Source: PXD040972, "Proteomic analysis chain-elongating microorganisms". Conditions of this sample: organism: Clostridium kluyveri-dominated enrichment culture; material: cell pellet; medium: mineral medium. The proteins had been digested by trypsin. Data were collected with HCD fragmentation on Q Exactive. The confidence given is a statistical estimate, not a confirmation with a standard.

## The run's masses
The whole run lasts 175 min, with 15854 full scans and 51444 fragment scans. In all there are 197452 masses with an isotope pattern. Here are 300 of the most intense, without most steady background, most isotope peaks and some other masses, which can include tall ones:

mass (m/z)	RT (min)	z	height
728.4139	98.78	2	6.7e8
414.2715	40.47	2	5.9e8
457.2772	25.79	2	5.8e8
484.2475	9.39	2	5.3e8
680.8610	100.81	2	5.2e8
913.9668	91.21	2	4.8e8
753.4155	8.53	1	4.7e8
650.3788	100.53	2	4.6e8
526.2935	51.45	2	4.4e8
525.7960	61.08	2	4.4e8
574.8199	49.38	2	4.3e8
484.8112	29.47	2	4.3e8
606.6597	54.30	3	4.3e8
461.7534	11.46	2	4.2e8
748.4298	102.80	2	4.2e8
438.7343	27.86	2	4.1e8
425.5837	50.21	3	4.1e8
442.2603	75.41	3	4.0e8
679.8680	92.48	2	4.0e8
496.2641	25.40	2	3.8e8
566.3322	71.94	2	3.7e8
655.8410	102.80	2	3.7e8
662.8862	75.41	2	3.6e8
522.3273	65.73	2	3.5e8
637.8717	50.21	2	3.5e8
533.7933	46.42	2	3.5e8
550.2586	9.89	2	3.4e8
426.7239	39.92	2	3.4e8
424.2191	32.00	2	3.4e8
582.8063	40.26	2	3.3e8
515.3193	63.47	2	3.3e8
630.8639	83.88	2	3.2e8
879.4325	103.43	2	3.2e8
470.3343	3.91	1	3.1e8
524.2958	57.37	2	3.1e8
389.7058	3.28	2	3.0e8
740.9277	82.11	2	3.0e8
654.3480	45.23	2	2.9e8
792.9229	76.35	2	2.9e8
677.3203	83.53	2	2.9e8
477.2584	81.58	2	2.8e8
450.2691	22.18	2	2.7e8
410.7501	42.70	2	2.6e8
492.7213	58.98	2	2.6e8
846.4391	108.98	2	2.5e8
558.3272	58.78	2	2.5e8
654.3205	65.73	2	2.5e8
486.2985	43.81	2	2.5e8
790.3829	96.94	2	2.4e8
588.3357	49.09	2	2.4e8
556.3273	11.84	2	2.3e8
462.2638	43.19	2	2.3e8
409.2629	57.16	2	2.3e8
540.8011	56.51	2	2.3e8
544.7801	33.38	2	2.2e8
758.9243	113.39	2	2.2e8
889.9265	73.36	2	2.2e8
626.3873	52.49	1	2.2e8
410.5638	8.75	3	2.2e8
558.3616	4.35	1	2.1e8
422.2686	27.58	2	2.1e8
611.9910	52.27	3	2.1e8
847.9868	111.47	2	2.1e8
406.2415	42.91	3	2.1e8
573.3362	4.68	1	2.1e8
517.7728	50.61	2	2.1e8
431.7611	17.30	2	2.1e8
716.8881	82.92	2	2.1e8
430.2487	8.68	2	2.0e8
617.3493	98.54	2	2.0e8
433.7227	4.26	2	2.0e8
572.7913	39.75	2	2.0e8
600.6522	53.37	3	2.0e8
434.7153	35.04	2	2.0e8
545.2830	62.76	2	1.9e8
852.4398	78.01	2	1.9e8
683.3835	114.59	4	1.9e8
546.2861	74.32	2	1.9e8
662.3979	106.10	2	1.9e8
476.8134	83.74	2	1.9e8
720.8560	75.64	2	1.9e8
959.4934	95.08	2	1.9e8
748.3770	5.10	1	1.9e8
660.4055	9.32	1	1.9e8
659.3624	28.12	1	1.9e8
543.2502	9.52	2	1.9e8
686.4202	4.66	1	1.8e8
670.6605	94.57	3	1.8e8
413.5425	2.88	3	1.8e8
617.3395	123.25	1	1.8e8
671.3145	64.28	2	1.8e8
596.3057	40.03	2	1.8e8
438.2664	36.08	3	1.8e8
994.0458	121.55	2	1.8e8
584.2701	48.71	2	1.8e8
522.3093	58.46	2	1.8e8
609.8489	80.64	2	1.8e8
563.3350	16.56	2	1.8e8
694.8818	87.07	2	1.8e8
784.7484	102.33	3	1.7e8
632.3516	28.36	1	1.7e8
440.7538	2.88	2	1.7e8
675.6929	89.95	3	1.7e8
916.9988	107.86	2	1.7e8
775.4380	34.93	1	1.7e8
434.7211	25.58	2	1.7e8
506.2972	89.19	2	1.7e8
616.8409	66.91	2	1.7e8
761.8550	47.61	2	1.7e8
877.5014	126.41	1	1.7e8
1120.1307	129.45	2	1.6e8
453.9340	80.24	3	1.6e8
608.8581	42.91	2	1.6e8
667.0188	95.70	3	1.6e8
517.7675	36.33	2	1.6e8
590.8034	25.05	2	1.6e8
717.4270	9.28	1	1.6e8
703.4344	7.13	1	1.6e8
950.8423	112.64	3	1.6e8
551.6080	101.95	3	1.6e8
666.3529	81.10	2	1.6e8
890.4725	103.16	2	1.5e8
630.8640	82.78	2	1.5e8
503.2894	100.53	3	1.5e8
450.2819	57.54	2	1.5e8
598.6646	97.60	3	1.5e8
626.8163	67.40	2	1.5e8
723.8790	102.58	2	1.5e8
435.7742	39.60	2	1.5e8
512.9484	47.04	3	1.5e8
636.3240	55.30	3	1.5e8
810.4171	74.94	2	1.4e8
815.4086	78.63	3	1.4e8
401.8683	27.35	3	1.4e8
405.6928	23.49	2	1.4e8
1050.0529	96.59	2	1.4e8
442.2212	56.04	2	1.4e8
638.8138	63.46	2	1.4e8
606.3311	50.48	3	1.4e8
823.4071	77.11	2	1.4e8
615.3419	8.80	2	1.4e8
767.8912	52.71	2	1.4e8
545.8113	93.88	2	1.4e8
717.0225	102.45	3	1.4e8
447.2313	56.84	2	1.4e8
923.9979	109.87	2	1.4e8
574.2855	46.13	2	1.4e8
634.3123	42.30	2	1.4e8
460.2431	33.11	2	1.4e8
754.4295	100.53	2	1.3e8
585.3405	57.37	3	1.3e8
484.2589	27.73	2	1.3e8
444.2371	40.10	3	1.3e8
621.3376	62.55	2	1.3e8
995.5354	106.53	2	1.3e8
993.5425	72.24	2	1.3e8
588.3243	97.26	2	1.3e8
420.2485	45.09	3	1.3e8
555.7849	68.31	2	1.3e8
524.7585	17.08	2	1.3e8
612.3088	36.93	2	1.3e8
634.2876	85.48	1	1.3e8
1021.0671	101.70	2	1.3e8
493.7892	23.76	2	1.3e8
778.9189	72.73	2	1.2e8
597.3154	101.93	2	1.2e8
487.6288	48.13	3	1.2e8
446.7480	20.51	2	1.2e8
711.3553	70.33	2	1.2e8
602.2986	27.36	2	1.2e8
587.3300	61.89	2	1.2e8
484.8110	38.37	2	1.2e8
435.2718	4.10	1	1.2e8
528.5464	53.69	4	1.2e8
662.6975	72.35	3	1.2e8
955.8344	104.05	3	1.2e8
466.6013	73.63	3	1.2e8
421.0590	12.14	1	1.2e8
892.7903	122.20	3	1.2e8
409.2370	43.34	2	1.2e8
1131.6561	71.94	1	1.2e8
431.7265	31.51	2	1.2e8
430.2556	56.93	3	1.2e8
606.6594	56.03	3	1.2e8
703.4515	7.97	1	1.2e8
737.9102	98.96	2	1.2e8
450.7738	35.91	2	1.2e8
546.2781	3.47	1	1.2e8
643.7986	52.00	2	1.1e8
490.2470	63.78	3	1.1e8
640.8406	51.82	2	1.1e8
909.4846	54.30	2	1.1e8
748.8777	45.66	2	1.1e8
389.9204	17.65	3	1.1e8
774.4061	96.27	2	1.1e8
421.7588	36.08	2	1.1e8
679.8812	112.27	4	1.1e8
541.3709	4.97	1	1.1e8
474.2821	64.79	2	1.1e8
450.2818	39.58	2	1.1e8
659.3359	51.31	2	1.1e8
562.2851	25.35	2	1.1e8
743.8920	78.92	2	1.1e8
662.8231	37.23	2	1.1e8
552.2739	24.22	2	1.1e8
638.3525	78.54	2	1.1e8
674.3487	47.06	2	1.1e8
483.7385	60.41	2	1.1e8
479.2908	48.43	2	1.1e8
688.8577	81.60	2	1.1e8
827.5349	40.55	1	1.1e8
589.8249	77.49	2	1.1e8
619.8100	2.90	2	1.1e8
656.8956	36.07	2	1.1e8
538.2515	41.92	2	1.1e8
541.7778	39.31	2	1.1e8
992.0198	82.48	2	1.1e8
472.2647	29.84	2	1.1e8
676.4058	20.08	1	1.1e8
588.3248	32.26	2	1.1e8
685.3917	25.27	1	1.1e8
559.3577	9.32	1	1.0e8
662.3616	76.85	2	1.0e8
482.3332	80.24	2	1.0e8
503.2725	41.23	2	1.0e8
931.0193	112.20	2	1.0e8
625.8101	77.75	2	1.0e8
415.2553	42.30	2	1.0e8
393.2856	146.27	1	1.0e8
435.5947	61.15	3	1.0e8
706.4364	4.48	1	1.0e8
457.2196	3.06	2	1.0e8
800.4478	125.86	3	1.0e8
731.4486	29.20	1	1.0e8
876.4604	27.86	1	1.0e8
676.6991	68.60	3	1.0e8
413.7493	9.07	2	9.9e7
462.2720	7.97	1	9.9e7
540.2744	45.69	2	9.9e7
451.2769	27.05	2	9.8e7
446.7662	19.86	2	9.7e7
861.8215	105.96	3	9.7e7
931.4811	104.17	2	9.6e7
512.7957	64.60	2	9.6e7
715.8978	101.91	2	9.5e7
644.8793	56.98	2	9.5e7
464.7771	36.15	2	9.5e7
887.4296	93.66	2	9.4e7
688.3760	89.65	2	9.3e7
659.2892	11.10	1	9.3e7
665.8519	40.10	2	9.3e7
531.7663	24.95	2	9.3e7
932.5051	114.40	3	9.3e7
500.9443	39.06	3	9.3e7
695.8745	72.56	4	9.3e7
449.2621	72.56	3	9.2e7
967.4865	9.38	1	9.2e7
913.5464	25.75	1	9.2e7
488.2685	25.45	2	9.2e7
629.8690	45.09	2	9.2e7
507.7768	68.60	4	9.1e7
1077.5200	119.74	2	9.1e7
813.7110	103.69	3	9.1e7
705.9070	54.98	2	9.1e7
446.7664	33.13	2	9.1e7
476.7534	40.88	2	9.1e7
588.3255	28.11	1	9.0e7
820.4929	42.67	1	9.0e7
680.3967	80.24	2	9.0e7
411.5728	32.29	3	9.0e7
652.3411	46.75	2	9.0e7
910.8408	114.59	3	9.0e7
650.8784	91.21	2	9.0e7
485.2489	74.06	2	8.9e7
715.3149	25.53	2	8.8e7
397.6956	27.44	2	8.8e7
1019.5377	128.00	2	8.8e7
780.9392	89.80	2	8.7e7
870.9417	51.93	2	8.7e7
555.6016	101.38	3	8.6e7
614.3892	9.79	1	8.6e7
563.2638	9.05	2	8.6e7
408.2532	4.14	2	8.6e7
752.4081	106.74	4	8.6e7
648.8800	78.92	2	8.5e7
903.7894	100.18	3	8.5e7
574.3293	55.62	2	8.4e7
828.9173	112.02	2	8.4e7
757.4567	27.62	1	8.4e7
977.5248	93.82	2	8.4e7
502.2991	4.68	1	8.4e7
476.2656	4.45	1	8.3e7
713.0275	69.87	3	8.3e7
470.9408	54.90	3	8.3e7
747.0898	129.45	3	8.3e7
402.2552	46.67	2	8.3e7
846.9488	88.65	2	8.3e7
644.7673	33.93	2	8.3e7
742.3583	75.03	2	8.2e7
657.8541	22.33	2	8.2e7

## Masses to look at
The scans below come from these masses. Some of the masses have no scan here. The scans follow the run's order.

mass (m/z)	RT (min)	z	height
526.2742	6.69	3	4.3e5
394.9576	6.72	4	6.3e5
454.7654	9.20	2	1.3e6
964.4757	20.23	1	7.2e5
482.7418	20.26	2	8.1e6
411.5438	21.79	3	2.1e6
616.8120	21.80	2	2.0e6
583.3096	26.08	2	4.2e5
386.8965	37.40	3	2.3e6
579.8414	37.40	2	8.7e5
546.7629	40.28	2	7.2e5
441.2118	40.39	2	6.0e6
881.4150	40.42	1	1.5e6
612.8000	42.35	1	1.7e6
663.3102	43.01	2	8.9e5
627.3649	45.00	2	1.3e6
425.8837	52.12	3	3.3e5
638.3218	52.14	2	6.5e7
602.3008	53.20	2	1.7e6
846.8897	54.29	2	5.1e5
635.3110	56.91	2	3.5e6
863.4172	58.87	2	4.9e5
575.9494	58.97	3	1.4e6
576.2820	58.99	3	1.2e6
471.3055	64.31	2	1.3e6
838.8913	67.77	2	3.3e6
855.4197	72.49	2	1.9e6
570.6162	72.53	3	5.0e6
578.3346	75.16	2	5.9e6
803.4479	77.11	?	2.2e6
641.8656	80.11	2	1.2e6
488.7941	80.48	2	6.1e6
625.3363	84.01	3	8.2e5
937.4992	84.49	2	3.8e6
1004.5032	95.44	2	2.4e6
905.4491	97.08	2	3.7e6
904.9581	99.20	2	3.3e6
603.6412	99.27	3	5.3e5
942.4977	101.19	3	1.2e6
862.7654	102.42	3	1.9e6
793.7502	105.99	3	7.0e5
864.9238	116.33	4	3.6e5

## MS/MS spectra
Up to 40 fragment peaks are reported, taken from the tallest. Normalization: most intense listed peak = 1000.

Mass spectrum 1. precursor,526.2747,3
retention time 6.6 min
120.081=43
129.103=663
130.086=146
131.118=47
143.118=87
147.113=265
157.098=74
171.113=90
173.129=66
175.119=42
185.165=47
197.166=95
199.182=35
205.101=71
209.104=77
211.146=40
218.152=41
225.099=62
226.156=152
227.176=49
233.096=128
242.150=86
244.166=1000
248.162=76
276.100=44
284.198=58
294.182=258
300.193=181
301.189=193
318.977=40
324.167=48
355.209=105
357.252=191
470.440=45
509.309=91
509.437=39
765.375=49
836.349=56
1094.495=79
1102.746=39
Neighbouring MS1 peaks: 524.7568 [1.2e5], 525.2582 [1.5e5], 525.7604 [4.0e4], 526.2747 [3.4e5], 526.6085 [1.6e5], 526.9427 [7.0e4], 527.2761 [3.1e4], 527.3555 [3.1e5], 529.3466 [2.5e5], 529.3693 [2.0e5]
Fragment matches:
y1	147.113
y2	218.152
y3	355.209
y7	765.375
y10	1094.495
y1-H2O	129.103
y1-NH3	130.086
Top candidate: KILQAEEGDTHHAK (confidence 90%)

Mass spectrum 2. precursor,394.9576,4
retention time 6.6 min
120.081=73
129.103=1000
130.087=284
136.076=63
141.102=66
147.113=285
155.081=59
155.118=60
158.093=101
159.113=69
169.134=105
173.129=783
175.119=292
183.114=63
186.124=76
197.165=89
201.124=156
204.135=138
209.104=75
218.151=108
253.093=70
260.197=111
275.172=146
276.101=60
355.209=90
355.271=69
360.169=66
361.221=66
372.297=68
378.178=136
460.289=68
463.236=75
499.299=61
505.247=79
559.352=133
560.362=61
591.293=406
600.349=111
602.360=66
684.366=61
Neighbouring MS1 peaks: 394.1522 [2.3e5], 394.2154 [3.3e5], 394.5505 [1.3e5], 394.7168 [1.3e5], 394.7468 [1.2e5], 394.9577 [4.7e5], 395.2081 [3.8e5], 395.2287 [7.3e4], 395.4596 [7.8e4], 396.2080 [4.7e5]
Same neutral mass as scan 1, at another charge and at about the same time. The peaks in common include that scan's y1, y2 and y3.
Fragment matches:
y1	147.113
y2	218.151
y3	355.209
b3	355.271
y1-H2O	129.103
y1-NH3	130.087
y2-NH3	201.124
b3-H2O 2+	169.134
Top candidate: KILQAEEGDTHHAK (confidence 90%)

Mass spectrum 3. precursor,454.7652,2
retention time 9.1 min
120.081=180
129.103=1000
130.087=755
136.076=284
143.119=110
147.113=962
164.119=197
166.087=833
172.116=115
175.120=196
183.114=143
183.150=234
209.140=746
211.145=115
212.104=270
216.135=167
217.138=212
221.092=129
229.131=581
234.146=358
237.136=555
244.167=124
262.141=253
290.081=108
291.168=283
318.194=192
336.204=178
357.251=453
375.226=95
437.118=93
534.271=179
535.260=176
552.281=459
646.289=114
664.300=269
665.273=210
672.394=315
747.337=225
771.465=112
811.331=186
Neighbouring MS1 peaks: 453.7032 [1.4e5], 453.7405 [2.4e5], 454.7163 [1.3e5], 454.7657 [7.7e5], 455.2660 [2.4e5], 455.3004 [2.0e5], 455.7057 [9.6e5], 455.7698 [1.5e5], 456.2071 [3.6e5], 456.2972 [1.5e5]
Fragment matches:
y1	147.113
y3	357.251
y6	672.394
y7	771.465
b2	237.136
b3	336.204
b5	552.281
y1-H2O	129.103
y1-NH3	130.087
b3-H2O	318.194
b5-H2O	534.271
a2	209.140
internal PI-CO	183.150
internal PI	211.145
Top candidate: HVVSEPIK (confidence 99%)

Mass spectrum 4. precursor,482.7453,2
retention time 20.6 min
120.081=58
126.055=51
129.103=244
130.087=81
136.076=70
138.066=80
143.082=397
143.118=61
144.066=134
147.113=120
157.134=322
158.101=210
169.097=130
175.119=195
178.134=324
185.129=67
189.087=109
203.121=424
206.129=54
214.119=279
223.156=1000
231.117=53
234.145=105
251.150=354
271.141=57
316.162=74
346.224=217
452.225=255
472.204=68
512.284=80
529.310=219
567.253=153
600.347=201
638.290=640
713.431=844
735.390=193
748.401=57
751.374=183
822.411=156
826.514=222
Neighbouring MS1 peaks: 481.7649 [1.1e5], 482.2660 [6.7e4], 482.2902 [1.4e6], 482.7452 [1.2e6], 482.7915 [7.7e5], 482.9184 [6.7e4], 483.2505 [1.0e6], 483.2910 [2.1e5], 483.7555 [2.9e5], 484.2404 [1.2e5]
Fragment matches:
y1	175.119
y3	452.225
y4	567.253
y5	638.290
y6	751.374
y7	822.411
b2	143.082
b3	214.119
Imm-Y	136.076
Top candidate: AAAIADNYR (confidence 99%)

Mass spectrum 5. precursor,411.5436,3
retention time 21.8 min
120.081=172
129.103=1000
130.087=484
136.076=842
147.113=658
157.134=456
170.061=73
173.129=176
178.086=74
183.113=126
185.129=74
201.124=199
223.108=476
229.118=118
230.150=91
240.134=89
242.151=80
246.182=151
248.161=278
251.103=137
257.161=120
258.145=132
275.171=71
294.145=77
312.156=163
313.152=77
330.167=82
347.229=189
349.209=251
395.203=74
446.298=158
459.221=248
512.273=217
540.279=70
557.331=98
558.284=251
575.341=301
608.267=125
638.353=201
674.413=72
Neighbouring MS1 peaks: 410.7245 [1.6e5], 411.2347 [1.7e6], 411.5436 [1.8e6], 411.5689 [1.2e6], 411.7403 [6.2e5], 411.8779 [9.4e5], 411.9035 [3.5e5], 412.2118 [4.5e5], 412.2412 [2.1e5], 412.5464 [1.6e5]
Fragment matches:
y1	147.113
y2	248.161
y3	349.209
y4	512.273
b2	251.103
b5	608.267
y1-H2O	129.103
y1-NH3	130.087
y2-H2O	230.150
a2	223.108
Imm-Y	136.076
Top candidate: SYKDNLYTTK (confidence 99%)
Apparently also in the isolation window: KQSDVVEVTVK, 3+, precursor 411.23. Ions: y2 246.182, b2 257.161, y3 347.229, y4 446.298, b4 459.221, y5 575.341, y6 674.413

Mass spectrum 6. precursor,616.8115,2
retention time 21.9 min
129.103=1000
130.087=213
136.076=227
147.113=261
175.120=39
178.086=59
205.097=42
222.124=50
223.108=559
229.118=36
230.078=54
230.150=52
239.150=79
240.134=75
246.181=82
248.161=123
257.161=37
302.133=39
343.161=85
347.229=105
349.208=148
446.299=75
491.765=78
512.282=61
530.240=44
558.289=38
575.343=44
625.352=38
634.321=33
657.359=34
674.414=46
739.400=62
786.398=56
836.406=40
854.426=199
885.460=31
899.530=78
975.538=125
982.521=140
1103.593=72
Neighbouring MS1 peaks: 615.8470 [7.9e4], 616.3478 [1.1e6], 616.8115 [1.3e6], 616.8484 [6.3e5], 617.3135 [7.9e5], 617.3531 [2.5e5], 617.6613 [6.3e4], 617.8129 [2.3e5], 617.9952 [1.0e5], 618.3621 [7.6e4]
The same neutral mass as scan 5, at another charge and at about the same time. Shared peaks include scan 5's y1, y2 and y3.
Fragment matches:
y1	147.113
y2	248.161
y3	349.208
y5	625.352
y6	739.400
y7	854.426
y8	982.521
y8 2+	491.765
y1-H2O	129.103
y1-NH3	130.087
y2-H2O	230.150
a2	223.108
internal DN	230.078
internal DNL	343.161
Imm-Y	136.076
Top candidate: SYKDNLYTTK (confidence 99%)
Apparently also in the isolation window: KQSDVVEVTVK, 2+, precursor 616.35. Ions: y2 246.181, b2 257.161, y3 347.229, y4 446.299, b5 558.289, y5 575.343, b6 657.359, b7 786.398, y9 975.538, y10 1103.593

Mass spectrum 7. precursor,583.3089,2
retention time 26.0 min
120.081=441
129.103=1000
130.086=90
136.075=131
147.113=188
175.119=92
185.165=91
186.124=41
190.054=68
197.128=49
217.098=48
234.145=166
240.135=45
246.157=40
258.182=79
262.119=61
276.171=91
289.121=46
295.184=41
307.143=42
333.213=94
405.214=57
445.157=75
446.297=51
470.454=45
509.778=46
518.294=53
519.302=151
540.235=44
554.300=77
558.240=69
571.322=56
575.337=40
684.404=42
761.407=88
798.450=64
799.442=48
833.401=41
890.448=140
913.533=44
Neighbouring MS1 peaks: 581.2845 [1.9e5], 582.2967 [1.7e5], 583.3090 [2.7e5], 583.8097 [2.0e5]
Fragment matches:
y1	147.113
y2	234.145
y3	333.213
y4	446.297
y5	575.337
y7	761.407
y8	890.448
y9 2+	509.778
b2	276.171
b3	405.214
b7	833.401
y1-H2O	129.103
y1-NH3	130.086
internal EADE	445.157
Imm-F	120.081
Top candidate: FKEADEIVSK (confidence 99%)

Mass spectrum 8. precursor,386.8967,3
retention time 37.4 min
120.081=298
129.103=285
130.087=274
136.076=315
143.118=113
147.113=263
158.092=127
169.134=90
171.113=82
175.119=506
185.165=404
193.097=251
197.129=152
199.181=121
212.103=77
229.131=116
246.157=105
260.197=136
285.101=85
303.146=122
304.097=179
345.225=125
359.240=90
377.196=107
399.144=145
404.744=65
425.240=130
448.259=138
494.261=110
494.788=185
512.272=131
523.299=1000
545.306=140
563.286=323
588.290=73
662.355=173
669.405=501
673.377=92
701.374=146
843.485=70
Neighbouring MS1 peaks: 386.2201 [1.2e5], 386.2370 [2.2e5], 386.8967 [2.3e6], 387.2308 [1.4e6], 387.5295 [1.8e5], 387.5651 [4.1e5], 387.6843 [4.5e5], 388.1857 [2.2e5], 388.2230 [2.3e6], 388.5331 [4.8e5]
Fragment matches:
y1	175.119
y2	246.157
y3	345.225
y6	669.405
y8 2+	494.788
y9 2+	523.299
b2	171.113
b6	701.374
y1-NH3	158.092
y2-NH3	229.131
y7-NH3 2+	404.744
b8-H2O 2+	448.259
a2	143.118
a6	673.377
internal PN	212.103
internal GYR	377.196
Imm-Y	136.076
Top candidate: LGYRPNIVAR (confidence 99%)

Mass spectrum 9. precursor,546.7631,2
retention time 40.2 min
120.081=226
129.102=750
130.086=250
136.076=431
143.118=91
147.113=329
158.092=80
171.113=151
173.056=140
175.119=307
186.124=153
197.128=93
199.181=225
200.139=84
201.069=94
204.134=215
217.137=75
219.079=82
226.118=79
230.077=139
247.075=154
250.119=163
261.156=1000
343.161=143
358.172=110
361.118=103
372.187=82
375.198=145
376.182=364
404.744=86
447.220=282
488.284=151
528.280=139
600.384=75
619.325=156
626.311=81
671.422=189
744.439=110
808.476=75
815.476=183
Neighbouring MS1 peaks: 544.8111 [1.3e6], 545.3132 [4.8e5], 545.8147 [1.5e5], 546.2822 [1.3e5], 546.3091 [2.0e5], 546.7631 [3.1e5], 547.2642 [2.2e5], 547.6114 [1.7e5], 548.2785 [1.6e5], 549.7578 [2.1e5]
Fragment matches:
y1	147.113
y2	261.156
y3	375.198
y4	488.284
y5	619.325
b2	247.075
b3	361.118
y1-H2O	129.102
y1-NH3	130.086
y3-NH3	358.172
a2	219.079
internal DNL	343.161
Top candidate: MDNLMLNNK (confidence 99%)

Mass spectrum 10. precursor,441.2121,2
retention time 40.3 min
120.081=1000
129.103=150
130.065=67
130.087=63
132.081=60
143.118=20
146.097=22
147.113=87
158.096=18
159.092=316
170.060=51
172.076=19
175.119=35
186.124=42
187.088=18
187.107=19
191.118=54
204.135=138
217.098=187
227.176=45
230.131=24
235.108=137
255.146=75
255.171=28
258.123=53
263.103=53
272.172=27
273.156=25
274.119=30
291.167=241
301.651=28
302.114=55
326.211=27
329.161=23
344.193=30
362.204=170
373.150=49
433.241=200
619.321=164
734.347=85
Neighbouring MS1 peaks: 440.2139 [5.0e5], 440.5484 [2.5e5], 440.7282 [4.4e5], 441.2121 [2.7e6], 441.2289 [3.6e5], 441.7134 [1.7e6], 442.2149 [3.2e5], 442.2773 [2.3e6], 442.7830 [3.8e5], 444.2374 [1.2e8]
Fragment matches:
y1	147.113
y2	204.135
y3	291.167
y4	362.204
y5	433.241
y6	619.321
y7	734.347
b2	263.103
y1-H2O	129.103
y1-NH3	130.087
y2-H2O	186.124
y2-NH3	187.107
y3-H2O	273.156
y4-H2O	344.193
y6-NH3 2+	301.651
a2	235.108
internal WA-CO	230.131
internal WA	258.123
internal DW-CO	274.119
internal DW	302.114
internal WAA	329.161
internal DWA	373.150
Imm-F	120.081
Imm-W	159.092
Top candidate: FDWAASGK (confidence 99%)

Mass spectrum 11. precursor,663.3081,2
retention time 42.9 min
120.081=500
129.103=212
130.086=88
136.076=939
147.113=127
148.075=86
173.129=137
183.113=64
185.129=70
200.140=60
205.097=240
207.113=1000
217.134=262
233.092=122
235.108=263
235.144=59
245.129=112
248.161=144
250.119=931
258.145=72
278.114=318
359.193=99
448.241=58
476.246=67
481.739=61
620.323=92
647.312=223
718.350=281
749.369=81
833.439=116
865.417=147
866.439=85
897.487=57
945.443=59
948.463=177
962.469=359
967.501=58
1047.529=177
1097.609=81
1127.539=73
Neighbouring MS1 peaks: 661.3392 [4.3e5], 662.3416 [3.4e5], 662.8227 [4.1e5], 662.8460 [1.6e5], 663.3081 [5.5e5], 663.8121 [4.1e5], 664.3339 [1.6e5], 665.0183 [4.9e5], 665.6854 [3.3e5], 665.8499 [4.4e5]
Fragment matches:
y1	147.113
y4	476.246
y6	647.312
y7	718.350
y8	865.417
y9	962.469
y9 2+	481.739
b2	235.108
y1-H2O	129.103
y1-NH3	130.086
y2-NH3	258.145
y9-NH3	945.443
a2	207.113
Imm-F	120.081
Top candidate: SFEPFAGNSNQK (confidence 99%)

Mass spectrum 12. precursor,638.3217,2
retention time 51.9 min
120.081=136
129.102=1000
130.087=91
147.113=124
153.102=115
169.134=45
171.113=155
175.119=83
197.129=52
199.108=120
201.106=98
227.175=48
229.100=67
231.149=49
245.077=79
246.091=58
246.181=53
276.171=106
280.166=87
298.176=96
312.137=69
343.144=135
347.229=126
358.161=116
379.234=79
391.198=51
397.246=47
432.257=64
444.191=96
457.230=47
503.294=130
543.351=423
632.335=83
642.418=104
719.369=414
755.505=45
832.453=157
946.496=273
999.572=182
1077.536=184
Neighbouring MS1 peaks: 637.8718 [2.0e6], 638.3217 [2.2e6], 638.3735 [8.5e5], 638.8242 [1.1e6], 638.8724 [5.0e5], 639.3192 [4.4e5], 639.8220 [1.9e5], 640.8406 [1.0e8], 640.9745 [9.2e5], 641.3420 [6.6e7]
Fragment matches:
y1	175.119
y4	432.257
y5	503.294
y6	632.335
y7	719.369
y8	832.453
y9	946.496
y10	1077.536
b2	199.108
b4	444.191
b3-H2O	312.137
a2	171.113
internal PMN	343.144
Top candidate: TPMNISEAGISR (confidence 99%)

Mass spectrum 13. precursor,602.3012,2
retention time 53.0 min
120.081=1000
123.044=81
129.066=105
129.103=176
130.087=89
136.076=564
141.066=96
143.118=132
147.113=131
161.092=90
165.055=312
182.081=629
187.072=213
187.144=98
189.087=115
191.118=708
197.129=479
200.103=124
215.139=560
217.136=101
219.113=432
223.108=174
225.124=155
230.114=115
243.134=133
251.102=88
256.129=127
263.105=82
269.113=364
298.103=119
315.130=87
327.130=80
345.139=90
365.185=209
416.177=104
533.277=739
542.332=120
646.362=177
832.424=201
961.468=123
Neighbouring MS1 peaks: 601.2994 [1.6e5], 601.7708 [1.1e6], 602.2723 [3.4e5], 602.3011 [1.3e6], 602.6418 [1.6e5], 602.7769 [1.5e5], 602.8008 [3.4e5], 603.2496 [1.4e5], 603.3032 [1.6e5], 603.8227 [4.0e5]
Fragment matches:
y1	147.113
y3	365.185
y5	533.277
y6	646.362
y8	832.424
y9	961.468
b2	243.134
y1-H2O	129.103
y1-NH3	130.087
b2-H2O	225.124
a2	215.139
internal PAS	256.129
Top candidate: ELEGELPASMK (confidence 99%)

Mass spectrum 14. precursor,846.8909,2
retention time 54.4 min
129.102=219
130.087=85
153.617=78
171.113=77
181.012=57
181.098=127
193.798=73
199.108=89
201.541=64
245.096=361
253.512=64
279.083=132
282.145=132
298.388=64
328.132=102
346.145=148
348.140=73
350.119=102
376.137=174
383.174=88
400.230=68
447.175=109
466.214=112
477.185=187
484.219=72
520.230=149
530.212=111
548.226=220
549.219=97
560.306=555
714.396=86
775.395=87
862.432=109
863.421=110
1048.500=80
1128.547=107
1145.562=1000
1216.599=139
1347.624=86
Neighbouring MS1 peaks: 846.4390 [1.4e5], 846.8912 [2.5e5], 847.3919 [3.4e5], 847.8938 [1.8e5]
Fragment matches:
y5	560.306
y7	775.395
y8	862.432
y9	1048.500
y10	1145.562
y11	1216.599
y12	1347.624
b2	199.108
b3	346.145
b4	477.185
b5	548.226
y1-H2O	129.102
y1-NH3	130.087
y10-NH3	1128.547
b2-H2O	181.098
b3-CH4SO	282.145
b3-H2O	328.132
b5-H2O	530.212
a2	171.113
a5	520.230
internal PM(+15.99)	245.096
internal M(+15.99)M	279.083
internal M(+15.99)MA	350.119
internal PM(+15.99)M	376.137
internal PM(+15.99)MA	447.175
Top candidate: TPM(+15.99)MAPWSTNPNTTK (confidence 99%)

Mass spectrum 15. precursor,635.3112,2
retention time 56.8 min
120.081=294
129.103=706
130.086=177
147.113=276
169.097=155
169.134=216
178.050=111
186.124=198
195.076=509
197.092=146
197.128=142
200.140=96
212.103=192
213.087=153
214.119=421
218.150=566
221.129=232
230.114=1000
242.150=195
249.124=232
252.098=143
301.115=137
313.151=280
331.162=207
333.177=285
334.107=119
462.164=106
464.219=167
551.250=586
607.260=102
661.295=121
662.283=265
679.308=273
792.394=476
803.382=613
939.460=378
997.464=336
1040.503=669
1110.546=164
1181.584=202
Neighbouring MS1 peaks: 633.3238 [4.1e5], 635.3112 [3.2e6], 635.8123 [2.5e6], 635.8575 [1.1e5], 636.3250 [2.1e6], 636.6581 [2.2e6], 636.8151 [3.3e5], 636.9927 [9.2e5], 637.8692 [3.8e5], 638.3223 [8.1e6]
Fragment matches:
y1	147.113
y2	218.150
y3	333.177
y4	464.219
y5	551.250
y6	679.308
y7	792.394
y8	939.460
y9	1040.503
b2	230.114
b3	331.162
y1-H2O	129.103
y1-NH3	130.086
y2-H2O	200.140
y6-H2O	661.295
y6-NH3	662.283
b2-H2O	212.103
b2-NH3	213.087
b3-H2O	313.151
internal TF-CO	221.129
internal LQ	242.150
internal TF	249.124
internal SMD	334.107
internal QSMD	462.164
Imm-F	120.081
Top candidate: TQTFLQSMDAK (confidence 99%)

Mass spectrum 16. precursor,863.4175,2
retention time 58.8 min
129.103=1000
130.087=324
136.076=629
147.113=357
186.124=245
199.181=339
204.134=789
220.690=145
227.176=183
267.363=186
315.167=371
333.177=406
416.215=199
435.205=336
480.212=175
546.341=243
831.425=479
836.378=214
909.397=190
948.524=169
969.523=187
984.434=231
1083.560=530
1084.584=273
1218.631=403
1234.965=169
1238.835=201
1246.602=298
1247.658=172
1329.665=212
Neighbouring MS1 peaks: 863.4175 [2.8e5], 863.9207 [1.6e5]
Fragment matches:
y1	147.113
y2	204.134
y3	333.177
y4	480.212
b2	227.176
b4	546.341
b7	969.523
b8	1083.560
y1-H2O	129.103
y1-NH3	130.087
y2-H2O	186.124
y3-H2O	315.167
y4-CH4SO	416.215
b10-CH4SO	1329.665
a2	199.181
prec-CH4SO 2+	831.425
Imm-Y	136.076
Top candidate: LIYRPYYNYM(+15.99)EGK (confidence 99%)

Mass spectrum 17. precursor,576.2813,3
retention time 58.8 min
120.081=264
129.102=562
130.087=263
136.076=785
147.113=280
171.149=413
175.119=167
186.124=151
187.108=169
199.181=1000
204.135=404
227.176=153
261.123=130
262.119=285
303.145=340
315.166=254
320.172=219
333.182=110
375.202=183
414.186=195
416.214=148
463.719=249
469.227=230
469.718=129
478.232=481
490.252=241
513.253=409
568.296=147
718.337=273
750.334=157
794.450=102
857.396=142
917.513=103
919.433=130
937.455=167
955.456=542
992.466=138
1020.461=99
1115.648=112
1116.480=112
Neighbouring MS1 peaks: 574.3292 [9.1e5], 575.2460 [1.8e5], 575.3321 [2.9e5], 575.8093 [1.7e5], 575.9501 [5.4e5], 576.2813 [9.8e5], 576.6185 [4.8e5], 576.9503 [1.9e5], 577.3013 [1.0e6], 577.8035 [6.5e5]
Fragment matches:
y1	147.113
y2	204.135
y11 2+	750.334
b2	227.176
y1-H2O	129.102
y1-NH3	130.087
y2-H2O	186.124
y2-NH3	187.108
y3-H2O	315.166
y4-CH4SO	416.214
y11-CH4SO 2+	718.337
a2	199.181
Imm-Y	136.076
Top candidate: LIYRPYYNYM(+15.99)EGK as its M+1 isotope (confidence 85%)

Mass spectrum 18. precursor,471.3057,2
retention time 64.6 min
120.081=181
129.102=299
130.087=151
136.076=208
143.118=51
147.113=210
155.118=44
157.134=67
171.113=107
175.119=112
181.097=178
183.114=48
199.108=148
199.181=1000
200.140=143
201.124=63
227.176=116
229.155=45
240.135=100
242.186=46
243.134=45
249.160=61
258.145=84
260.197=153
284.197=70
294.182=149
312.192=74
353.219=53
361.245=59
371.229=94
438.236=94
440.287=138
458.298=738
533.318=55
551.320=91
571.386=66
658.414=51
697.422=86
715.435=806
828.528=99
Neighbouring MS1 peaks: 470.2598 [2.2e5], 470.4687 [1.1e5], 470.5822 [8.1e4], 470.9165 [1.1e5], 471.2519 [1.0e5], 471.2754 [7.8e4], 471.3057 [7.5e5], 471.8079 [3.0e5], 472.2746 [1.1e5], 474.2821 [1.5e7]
Fragment matches:
y1	147.113
y2	260.197
y3	361.245
y4	458.298
y5	571.386
y6	658.414
y7	715.435
b2	227.176
b3	284.197
b4	371.229
y1-H2O	129.102
y1-NH3	130.087
y2-H2O	242.186
y4-H2O	440.287
y7-H2O	697.422
b4-H2O	353.219
a2	199.181
internal IG-CO	143.118
internal IG	171.113
internal PT-H2O	181.097
internal SL-H2O	183.114
internal PT	199.108
internal SL	201.124
internal IGS-H2O	240.135
internal IGS	258.145
internal LPT-H2O	294.182
internal LPT	312.192
Top candidate: LIGSLPTIK (confidence 99%)

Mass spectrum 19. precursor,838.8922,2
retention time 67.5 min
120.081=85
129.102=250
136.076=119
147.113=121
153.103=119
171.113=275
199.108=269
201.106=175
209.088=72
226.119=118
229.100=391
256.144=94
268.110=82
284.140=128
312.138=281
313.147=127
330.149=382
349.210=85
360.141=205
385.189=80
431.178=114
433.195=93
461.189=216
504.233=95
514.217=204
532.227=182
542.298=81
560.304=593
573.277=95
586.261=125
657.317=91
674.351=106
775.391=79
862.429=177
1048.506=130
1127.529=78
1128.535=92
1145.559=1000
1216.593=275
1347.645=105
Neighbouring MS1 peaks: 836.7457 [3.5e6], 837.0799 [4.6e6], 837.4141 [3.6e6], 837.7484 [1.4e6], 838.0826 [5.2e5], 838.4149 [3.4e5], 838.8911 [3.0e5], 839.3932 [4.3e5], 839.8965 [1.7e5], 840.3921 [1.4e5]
Compared with scan 14, this peptide measures about 16.00 Da lighter. Shared peaks include scan 14's b2, y5, y7, y8, y9, y10, y11 and y12. Moved by the same mass: that scan's b3 to 330.149, b4 to 461.189, b5 to 532.227.
Fragment matches:
y1	147.113
y3	349.210
y5	560.304
y6	674.351
y7	775.391
y8	862.429
y9	1048.506
y10	1145.559
y11	1216.593
y12	1347.645
b2	199.108
b3	330.149
b4	461.189
b5	532.227
y1-H2O	129.102
y5-H2O	542.298
y6-NH3	657.317
y10-NH3	1128.535
b3-H2O	312.138
b5-H2O	514.217
a2	171.113
a4	433.195
a5	504.233
internal PM-CO	201.106
internal PM	229.100
internal PW-CO	256.144
internal PW	284.140
internal PMM	360.141
internal PMMA	431.178
internal PWSTN	586.261
Top candidate: TPMMAPWSTNPNTTK (confidence 99%)

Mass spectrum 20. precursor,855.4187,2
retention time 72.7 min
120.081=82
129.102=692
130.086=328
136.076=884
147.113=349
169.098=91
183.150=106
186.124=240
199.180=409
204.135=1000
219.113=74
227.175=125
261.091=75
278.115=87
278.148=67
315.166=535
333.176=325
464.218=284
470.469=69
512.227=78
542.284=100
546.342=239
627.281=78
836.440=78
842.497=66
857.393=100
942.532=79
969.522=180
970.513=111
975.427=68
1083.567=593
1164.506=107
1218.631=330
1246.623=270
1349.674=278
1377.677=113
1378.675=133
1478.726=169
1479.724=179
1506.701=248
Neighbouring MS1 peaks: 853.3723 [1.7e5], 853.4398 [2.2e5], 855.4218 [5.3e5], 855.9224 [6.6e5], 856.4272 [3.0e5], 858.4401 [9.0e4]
Against scan 16, the neutral mass is about 16.00 Da lighter. Shared peaks include that scan's b2, b4, b7, b8, y1, y2 and y3. Shifted by that mass: scan 16's y4 to 464.218.
Fragment matches:
y1	147.113
y2	204.135
y3	333.176
y4	464.218
y5	627.281
y9	1164.506
b2	227.175
b4	546.342
b7	969.522
b8	1083.567
b8 2+	542.284
b9	1246.623
b10	1377.677
b11	1506.701
y1-H2O	129.102
y1-NH3	130.086
y2-H2O	186.124
y3-H2O	315.166
a2	199.180
a9	1218.631
a10	1349.674
a11	1478.726
internal ME	261.091
internal YN	278.115
Imm-Y	136.076
b10 M+1	1378.675
a11 M+1	1479.724
Top candidate: LIYRPYYNYMEGK (confidence 99%)

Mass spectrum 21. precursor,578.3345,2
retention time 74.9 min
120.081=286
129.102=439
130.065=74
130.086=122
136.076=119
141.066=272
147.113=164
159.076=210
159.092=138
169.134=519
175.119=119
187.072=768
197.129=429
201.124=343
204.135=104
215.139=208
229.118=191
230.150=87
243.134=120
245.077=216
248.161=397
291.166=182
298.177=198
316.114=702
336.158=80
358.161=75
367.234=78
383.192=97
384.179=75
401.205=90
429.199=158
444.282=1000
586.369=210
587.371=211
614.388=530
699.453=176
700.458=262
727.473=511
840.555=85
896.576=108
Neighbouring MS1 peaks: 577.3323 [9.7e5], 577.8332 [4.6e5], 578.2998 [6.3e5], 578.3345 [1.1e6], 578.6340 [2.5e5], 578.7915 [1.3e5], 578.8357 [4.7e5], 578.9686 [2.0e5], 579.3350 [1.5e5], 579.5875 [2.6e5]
Fragment matches:
y1	147.113
y2	248.161
y4	444.282
y6	614.388
y7	727.473
y8	840.555
b2	187.072
b3	316.114
b4	429.199
y1-H2O	129.102
y1-NH3	130.086
y2-H2O	230.150
a2	159.076
a4	401.205
internal PV-CO	169.134
internal PV	197.129
internal VT	201.124
internal EI-CO	215.139
internal EI	243.134
internal DE	245.077
internal PVT	298.177
internal DEI	358.161
internal GLPV	367.234
Top candidate: ADEILGLPVTK (confidence 99%)

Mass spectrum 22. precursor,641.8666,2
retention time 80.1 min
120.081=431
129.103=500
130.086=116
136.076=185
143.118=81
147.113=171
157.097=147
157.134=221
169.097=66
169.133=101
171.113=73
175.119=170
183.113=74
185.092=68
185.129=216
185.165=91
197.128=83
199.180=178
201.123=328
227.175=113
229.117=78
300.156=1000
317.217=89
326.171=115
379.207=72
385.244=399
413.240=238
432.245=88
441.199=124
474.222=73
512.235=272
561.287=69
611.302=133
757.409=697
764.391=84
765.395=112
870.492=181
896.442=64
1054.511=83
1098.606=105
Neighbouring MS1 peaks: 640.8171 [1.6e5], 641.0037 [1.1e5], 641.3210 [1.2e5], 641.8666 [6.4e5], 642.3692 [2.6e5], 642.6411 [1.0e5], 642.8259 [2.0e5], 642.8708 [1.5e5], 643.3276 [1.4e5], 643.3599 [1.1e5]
Fragment matches:
y1	147.113
y3	317.217
y4	432.245
y5	561.287
y7	757.409
y7 2+	379.207
y8	870.492
y10	1098.606
b2	185.129
b3	300.156
b4	413.240
y1-H2O	129.103
y1-NH3	130.086
a2	157.134
a4	385.244
internal AV-CO	143.118
internal PV-CO	169.133
internal AV	171.113
internal PV	197.128
internal II-CO	199.180
internal N(+0.98)I-CO	201.123
internal II	227.175
internal N(+0.98)I	229.117
internal PVE	326.171
internal PVED	441.199
internal PVEDA	512.235
internal PVEDAV	611.302
Top candidate: LAN(+0.98)IIPVEDAVK (confidence 99%)

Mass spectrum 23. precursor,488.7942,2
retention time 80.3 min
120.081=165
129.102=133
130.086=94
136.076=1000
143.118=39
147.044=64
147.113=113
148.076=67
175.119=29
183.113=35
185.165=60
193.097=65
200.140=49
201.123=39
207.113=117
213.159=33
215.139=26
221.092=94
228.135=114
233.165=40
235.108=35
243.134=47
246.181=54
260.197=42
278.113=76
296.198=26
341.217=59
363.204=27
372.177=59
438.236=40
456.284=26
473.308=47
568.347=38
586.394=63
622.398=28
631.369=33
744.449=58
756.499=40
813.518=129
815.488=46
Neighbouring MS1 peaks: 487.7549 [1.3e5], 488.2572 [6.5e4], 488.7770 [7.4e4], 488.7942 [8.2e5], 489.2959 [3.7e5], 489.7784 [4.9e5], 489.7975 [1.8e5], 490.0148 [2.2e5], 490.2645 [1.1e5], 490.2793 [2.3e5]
Fragment matches:
y1	147.113
y2	246.181
y4	473.308
y5	586.394
y7	756.499
y8	813.518
b2	221.092
b3	278.113
y1-H2O	129.102
y1-NH3	130.086
y4-NH3	456.284
a2	193.097
internal LV-CO	185.165
internal LN-CO	200.140
internal LV	213.159
internal LN	228.135
internal LLN	341.217
Imm-Y	136.076
Top candidate: YGGLLNLVK (confidence 99%)

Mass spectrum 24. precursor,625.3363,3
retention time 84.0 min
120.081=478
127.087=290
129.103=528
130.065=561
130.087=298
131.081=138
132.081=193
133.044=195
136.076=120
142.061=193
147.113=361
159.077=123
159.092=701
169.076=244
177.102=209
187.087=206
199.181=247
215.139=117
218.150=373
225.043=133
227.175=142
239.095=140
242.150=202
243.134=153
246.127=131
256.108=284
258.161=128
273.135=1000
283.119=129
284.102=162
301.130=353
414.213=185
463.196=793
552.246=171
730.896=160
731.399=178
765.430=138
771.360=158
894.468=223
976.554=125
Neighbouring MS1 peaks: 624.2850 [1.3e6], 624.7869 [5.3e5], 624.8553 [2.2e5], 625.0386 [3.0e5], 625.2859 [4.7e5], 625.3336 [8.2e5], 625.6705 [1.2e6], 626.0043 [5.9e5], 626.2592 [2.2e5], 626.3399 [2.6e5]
Fragment matches:
y1	147.113
y2	218.150
y9	976.554
y13 2+	730.896
b2	301.130
b3	414.213
y1-H2O	129.103
y1-NH3	130.087
b2-H2O	283.119
b2-NH3	284.102
a2	273.135
internal TG-CO	131.081
internal TG	159.077
internal IL-CO	199.181
internal LE-CO	215.139
internal IL	227.175
internal LE	243.134
Imm-F	120.081
Imm-W	159.092
y13 2+ M+1	731.399
Top candidate: NWILENQTGRPSFIAK (confidence 90%)

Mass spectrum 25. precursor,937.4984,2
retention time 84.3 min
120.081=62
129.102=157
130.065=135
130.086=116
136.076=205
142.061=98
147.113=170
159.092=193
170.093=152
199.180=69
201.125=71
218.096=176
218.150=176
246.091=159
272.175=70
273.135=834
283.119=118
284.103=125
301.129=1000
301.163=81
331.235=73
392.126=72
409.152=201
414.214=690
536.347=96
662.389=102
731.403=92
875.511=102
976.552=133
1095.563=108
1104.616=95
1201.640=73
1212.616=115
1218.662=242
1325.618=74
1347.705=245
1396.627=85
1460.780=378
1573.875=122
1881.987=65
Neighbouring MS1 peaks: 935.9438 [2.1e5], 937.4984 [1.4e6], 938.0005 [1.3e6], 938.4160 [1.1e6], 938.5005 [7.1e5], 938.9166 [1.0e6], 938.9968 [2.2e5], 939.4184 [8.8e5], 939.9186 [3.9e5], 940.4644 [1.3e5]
The same neutral mass as scan 24, at another charge and at about the same time. The peaks in common include that scan's b2, b3, y1, y2 and y9.
Fragment matches:
y1	147.113
y2	218.150
y3	331.235
y6	662.389
y8	875.511
y9	976.552
y10	1104.616
y11	1218.662
y12	1347.705
y13	1460.780
y14	1573.875
b2	301.129
b3	414.214
b10	1212.616
y1-H2O	129.102
y1-NH3	130.086
y2-NH3	201.125
y11-NH3	1201.640
b2-H2O	283.119
b2-NH3	284.103
a2	273.135
Imm-F	120.081
Imm-W	159.092
Top candidate: NWILENQTGRPSFIAK (confidence 99%)

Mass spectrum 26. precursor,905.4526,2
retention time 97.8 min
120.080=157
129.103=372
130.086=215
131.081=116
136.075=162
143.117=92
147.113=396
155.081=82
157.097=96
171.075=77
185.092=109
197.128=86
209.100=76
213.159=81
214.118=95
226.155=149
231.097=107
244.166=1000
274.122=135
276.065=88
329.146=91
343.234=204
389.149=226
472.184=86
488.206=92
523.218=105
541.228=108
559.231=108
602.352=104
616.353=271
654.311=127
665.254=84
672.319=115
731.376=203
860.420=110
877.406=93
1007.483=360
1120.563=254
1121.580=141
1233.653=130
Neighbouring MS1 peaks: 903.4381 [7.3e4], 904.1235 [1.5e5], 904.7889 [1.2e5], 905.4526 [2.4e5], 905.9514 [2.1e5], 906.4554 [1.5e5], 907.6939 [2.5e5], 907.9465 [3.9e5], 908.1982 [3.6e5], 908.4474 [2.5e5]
Fragment matches:
y1	147.113
y2	244.166
y3	343.234
y5	616.353
y6	731.376
y7	860.420
y8	1007.483
y9	1120.563
y10	1233.653
y1-H2O	129.103
y1-NH3	130.086
y2-H2O	226.155
b4-H2O	329.146
b6-H2O	559.231
b7-H2O	672.319
a2	131.081
internal VP	197.128
internal IV	213.159
internal TE	231.097
internal C(+57.02)I	274.122
internal N(+0.98)C(+57.02)	276.065
internal N(+0.98)C(+57.02)I	389.149
Imm-F	120.080
Top candidate: ASSTTELIFEN(+0.98)C(+57.02)IVPK (confidence 99%)

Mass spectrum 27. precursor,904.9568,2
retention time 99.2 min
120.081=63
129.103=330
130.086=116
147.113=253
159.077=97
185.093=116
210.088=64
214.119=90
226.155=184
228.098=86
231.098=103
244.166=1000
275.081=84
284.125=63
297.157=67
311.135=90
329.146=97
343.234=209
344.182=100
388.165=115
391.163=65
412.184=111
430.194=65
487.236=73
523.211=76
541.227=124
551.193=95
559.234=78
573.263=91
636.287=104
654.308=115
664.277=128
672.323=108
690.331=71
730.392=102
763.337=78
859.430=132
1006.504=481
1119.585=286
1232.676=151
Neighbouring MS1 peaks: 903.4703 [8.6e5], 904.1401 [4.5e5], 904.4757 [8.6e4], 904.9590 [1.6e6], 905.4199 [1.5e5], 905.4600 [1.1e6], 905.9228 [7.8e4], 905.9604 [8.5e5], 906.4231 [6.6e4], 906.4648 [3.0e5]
Against scan 26, the neutral mass is about 0.99 Da lighter. The peaks in common include that scan's y1, y2 and y3. Moved by the same mass: scan 26's y6 to 730.392, y7 to 859.430, y8 to 1006.504, y9 to 1119.585, y10 to 1232.676.
Fragment matches:
y1	147.113
y2	244.166
y3	343.234
y6	730.392
y7	859.430
y8	1006.504
y9	1119.585
y10	1232.676
b2	159.077
b7	690.331
y1-H2O	129.103
y1-NH3	130.086
y2-H2O	226.155
b3-H2O	228.098
b4-H2O	329.146
b5-H2O	430.194
b6-H2O	559.234
b7-H2O	672.323
internal TE	231.098
internal NC(+57.02)	275.081
internal TEL	344.182
internal NC(+57.02)I	388.165
internal FEN	391.163
internal NC(+57.02)IV	487.236
internal FENC(+57.02)	551.193
Imm-F	120.081
Top candidate: ASSTTELIFENC(+57.02)IVPK (confidence 99%)

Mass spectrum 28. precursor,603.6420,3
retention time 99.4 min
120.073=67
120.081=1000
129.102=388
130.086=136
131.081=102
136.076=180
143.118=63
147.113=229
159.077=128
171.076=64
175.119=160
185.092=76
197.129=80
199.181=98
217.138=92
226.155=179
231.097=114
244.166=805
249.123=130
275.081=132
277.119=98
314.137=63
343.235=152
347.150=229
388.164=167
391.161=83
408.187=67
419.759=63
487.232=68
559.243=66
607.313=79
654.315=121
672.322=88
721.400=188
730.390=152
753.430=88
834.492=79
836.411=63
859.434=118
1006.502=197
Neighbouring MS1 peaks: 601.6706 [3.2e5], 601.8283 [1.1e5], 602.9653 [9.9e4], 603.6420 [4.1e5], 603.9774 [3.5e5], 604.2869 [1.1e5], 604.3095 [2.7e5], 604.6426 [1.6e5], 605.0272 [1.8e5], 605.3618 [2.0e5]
Same neutral mass as scan 27, in a different charge state and at about the same time. Shared peaks include that scan's b2, y1, y2, y3, y6, y7 and y8.
Fragment matches:
y1	147.113
y2	244.166
y3	343.235
y6	730.390
y7	859.434
y8	1006.502
b2	159.077
y1-H2O	129.102
y1-NH3	130.086
y2-H2O	226.155
b7-H2O	672.322
a2	131.081
internal VP	197.129
internal TE	231.097
internal FE-CO	249.123
internal NC(+57.02)	275.081
internal FE	277.119
internal NC(+57.02)I	388.164
internal FEN	391.161
internal NC(+57.02)IV	487.232
Imm-F	120.081
Top candidate: ASSTTELIFENC(+57.02)IVPK (confidence 99%)

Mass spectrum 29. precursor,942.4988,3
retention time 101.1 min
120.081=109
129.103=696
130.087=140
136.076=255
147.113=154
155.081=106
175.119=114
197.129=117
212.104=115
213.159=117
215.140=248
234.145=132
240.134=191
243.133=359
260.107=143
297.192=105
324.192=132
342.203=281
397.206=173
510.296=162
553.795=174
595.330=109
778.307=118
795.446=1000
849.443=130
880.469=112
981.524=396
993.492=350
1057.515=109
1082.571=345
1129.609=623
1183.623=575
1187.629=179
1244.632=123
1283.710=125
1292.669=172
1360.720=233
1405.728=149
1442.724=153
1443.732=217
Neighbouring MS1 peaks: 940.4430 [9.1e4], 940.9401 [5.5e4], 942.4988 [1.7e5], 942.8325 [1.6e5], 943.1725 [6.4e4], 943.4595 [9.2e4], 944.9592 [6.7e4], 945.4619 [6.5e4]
Fragment matches:
y1	147.113
y11	1129.609
y12	1292.669
b5	595.330
b8	993.492
b9 2+	553.795
b12	1405.728
y1-H2O	129.103
y1-NH3	130.087
b10-H2O	1187.629
Imm-Y	136.076
Top candidate: QVRPNPWDIVAEKYPEGTILEGSVK (confidence 90%)

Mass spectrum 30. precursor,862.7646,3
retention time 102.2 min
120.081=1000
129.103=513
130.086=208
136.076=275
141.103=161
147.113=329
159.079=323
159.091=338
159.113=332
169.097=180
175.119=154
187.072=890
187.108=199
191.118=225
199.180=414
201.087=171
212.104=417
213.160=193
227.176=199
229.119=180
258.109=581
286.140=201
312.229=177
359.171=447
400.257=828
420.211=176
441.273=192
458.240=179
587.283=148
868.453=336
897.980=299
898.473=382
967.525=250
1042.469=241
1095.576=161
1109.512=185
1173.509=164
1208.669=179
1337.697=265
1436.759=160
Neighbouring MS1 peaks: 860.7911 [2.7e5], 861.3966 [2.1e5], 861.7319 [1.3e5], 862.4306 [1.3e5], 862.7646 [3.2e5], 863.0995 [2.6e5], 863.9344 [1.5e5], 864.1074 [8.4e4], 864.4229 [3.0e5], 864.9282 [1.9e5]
Fragment matches:
y1	147.113
y4	400.257
y8	868.453
y9	967.525
y10	1095.576
y11	1208.669
y12	1337.697
y13	1436.759
y16 2+	898.473
b2	187.072
b3	258.109
y1-H2O	129.103
y1-NH3	130.086
a2	159.079
internal AP-CO	141.103
internal SV-CO	159.113
internal AP	169.097
internal SV	187.108
internal EA	201.087
internal VE	229.119
Imm-F	120.081
Top candidate: GEAFSVEAPN(+0.98)FVELQVTHTEPGVK (confidence 45%); alternatively GEAFSVEAPNFVELQVTHTEPGVK as its M+1 isotope (confidence 40%)
The extra dalton could be deamidation or an isotope peak.

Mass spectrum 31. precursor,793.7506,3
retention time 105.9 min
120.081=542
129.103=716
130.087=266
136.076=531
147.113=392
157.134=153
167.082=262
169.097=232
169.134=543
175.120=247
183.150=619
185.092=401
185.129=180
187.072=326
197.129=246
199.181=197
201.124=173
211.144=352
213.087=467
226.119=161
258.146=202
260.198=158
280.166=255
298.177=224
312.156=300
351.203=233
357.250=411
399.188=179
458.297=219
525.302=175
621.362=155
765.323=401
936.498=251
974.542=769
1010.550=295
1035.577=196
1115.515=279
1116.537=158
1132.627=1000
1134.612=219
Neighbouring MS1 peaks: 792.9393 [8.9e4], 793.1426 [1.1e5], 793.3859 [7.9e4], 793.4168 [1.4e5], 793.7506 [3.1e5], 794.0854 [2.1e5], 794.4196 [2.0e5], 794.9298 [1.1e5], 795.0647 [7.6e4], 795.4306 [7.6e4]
Fragment matches:
y1	147.113
y2	260.198
y3	357.250
y4	458.297
y5	621.362
y8	936.498
y9	1035.577
y10	1132.627
b6	765.323
y1-H2O	129.103
y1-NH3	130.087
b2-NH3	226.119
b10-H2O	1115.515
internal PVD	312.156
internal PVDS	399.188
Imm-F	120.081
Imm-Y	136.076
Top candidate: NKFEDMPIGTIPVDSIYTPIK as its M+1 isotope (confidence 90%)

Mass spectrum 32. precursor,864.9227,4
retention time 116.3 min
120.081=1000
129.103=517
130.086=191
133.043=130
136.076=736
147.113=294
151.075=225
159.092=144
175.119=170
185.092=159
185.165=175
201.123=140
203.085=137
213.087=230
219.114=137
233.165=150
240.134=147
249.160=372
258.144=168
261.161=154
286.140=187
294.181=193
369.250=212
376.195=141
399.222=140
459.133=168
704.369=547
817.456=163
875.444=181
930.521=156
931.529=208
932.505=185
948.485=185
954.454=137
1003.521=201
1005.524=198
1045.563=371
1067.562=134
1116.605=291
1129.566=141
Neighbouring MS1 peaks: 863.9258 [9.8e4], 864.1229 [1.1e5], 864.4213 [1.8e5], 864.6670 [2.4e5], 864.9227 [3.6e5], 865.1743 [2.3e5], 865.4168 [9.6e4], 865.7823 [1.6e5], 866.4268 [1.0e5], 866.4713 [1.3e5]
Fragment matches: no assignments
Top candidate: no reliable match

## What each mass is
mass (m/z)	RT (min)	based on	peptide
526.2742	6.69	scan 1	KILQAEEGDTHHAK
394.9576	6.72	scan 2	KILQAEEGDTHHAK
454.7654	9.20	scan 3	HVVSEPIK
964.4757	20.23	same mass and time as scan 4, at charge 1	AAAIADNYR
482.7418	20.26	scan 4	AAAIADNYR
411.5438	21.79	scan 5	SYKDNLYTTK
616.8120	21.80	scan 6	SYKDNLYTTK
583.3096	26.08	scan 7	FKEADEIVSK
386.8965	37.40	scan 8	LGYRPNIVAR
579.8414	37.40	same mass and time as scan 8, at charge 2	LGYRPNIVAR
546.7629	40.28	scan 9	MDNLMLNNK
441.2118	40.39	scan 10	FDWAASGK
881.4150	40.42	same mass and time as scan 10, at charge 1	FDWAASGK
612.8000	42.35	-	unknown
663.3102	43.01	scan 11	SFEPFAGNSNQK
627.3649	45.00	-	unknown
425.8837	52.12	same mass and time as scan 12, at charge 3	TPMNISEAGISR
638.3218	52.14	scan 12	TPMNISEAGISR
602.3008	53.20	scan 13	ELEGELPASMK
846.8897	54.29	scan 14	TPM(+15.99)MAPWSTNPNTTK
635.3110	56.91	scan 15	TQTFLQSMDAK
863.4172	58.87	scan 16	LIYRPYYNYM(+15.99)EGK
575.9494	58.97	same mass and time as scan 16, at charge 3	LIYRPYYNYM(+15.99)EGK
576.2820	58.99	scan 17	LIYRPYYNYM(+15.99)EGK as its M+1 isotope
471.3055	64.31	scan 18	LIGSLPTIK
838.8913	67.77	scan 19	TPMMAPWSTNPNTTK
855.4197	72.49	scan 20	LIYRPYYNYMEGK
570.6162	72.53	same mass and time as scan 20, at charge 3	LIYRPYYNYMEGK
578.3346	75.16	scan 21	ADEILGLPVTK
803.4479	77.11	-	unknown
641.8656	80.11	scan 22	LAN(+0.98)IIPVEDAVK
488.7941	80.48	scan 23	YGGLLNLVK
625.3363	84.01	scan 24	NWILENQTGRPSFIAK
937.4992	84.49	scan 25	NWILENQTGRPSFIAK
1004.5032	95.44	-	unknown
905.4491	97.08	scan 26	ASSTTELIFEN(+0.98)C(+57.02)IVPK
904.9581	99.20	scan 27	ASSTTELIFENC(+57.02)IVPK
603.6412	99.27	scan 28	ASSTTELIFENC(+57.02)IVPK
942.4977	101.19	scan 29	QVRPNPWDIVAEKYPEGTILEGSVK
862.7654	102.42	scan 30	GEAFSVEAPN(+0.98)FVELQVTHTEPGVK (uncertain)
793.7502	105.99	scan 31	NKFEDMPIGTIPVDSIYTPIK as its M+1 isotope
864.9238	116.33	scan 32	unknown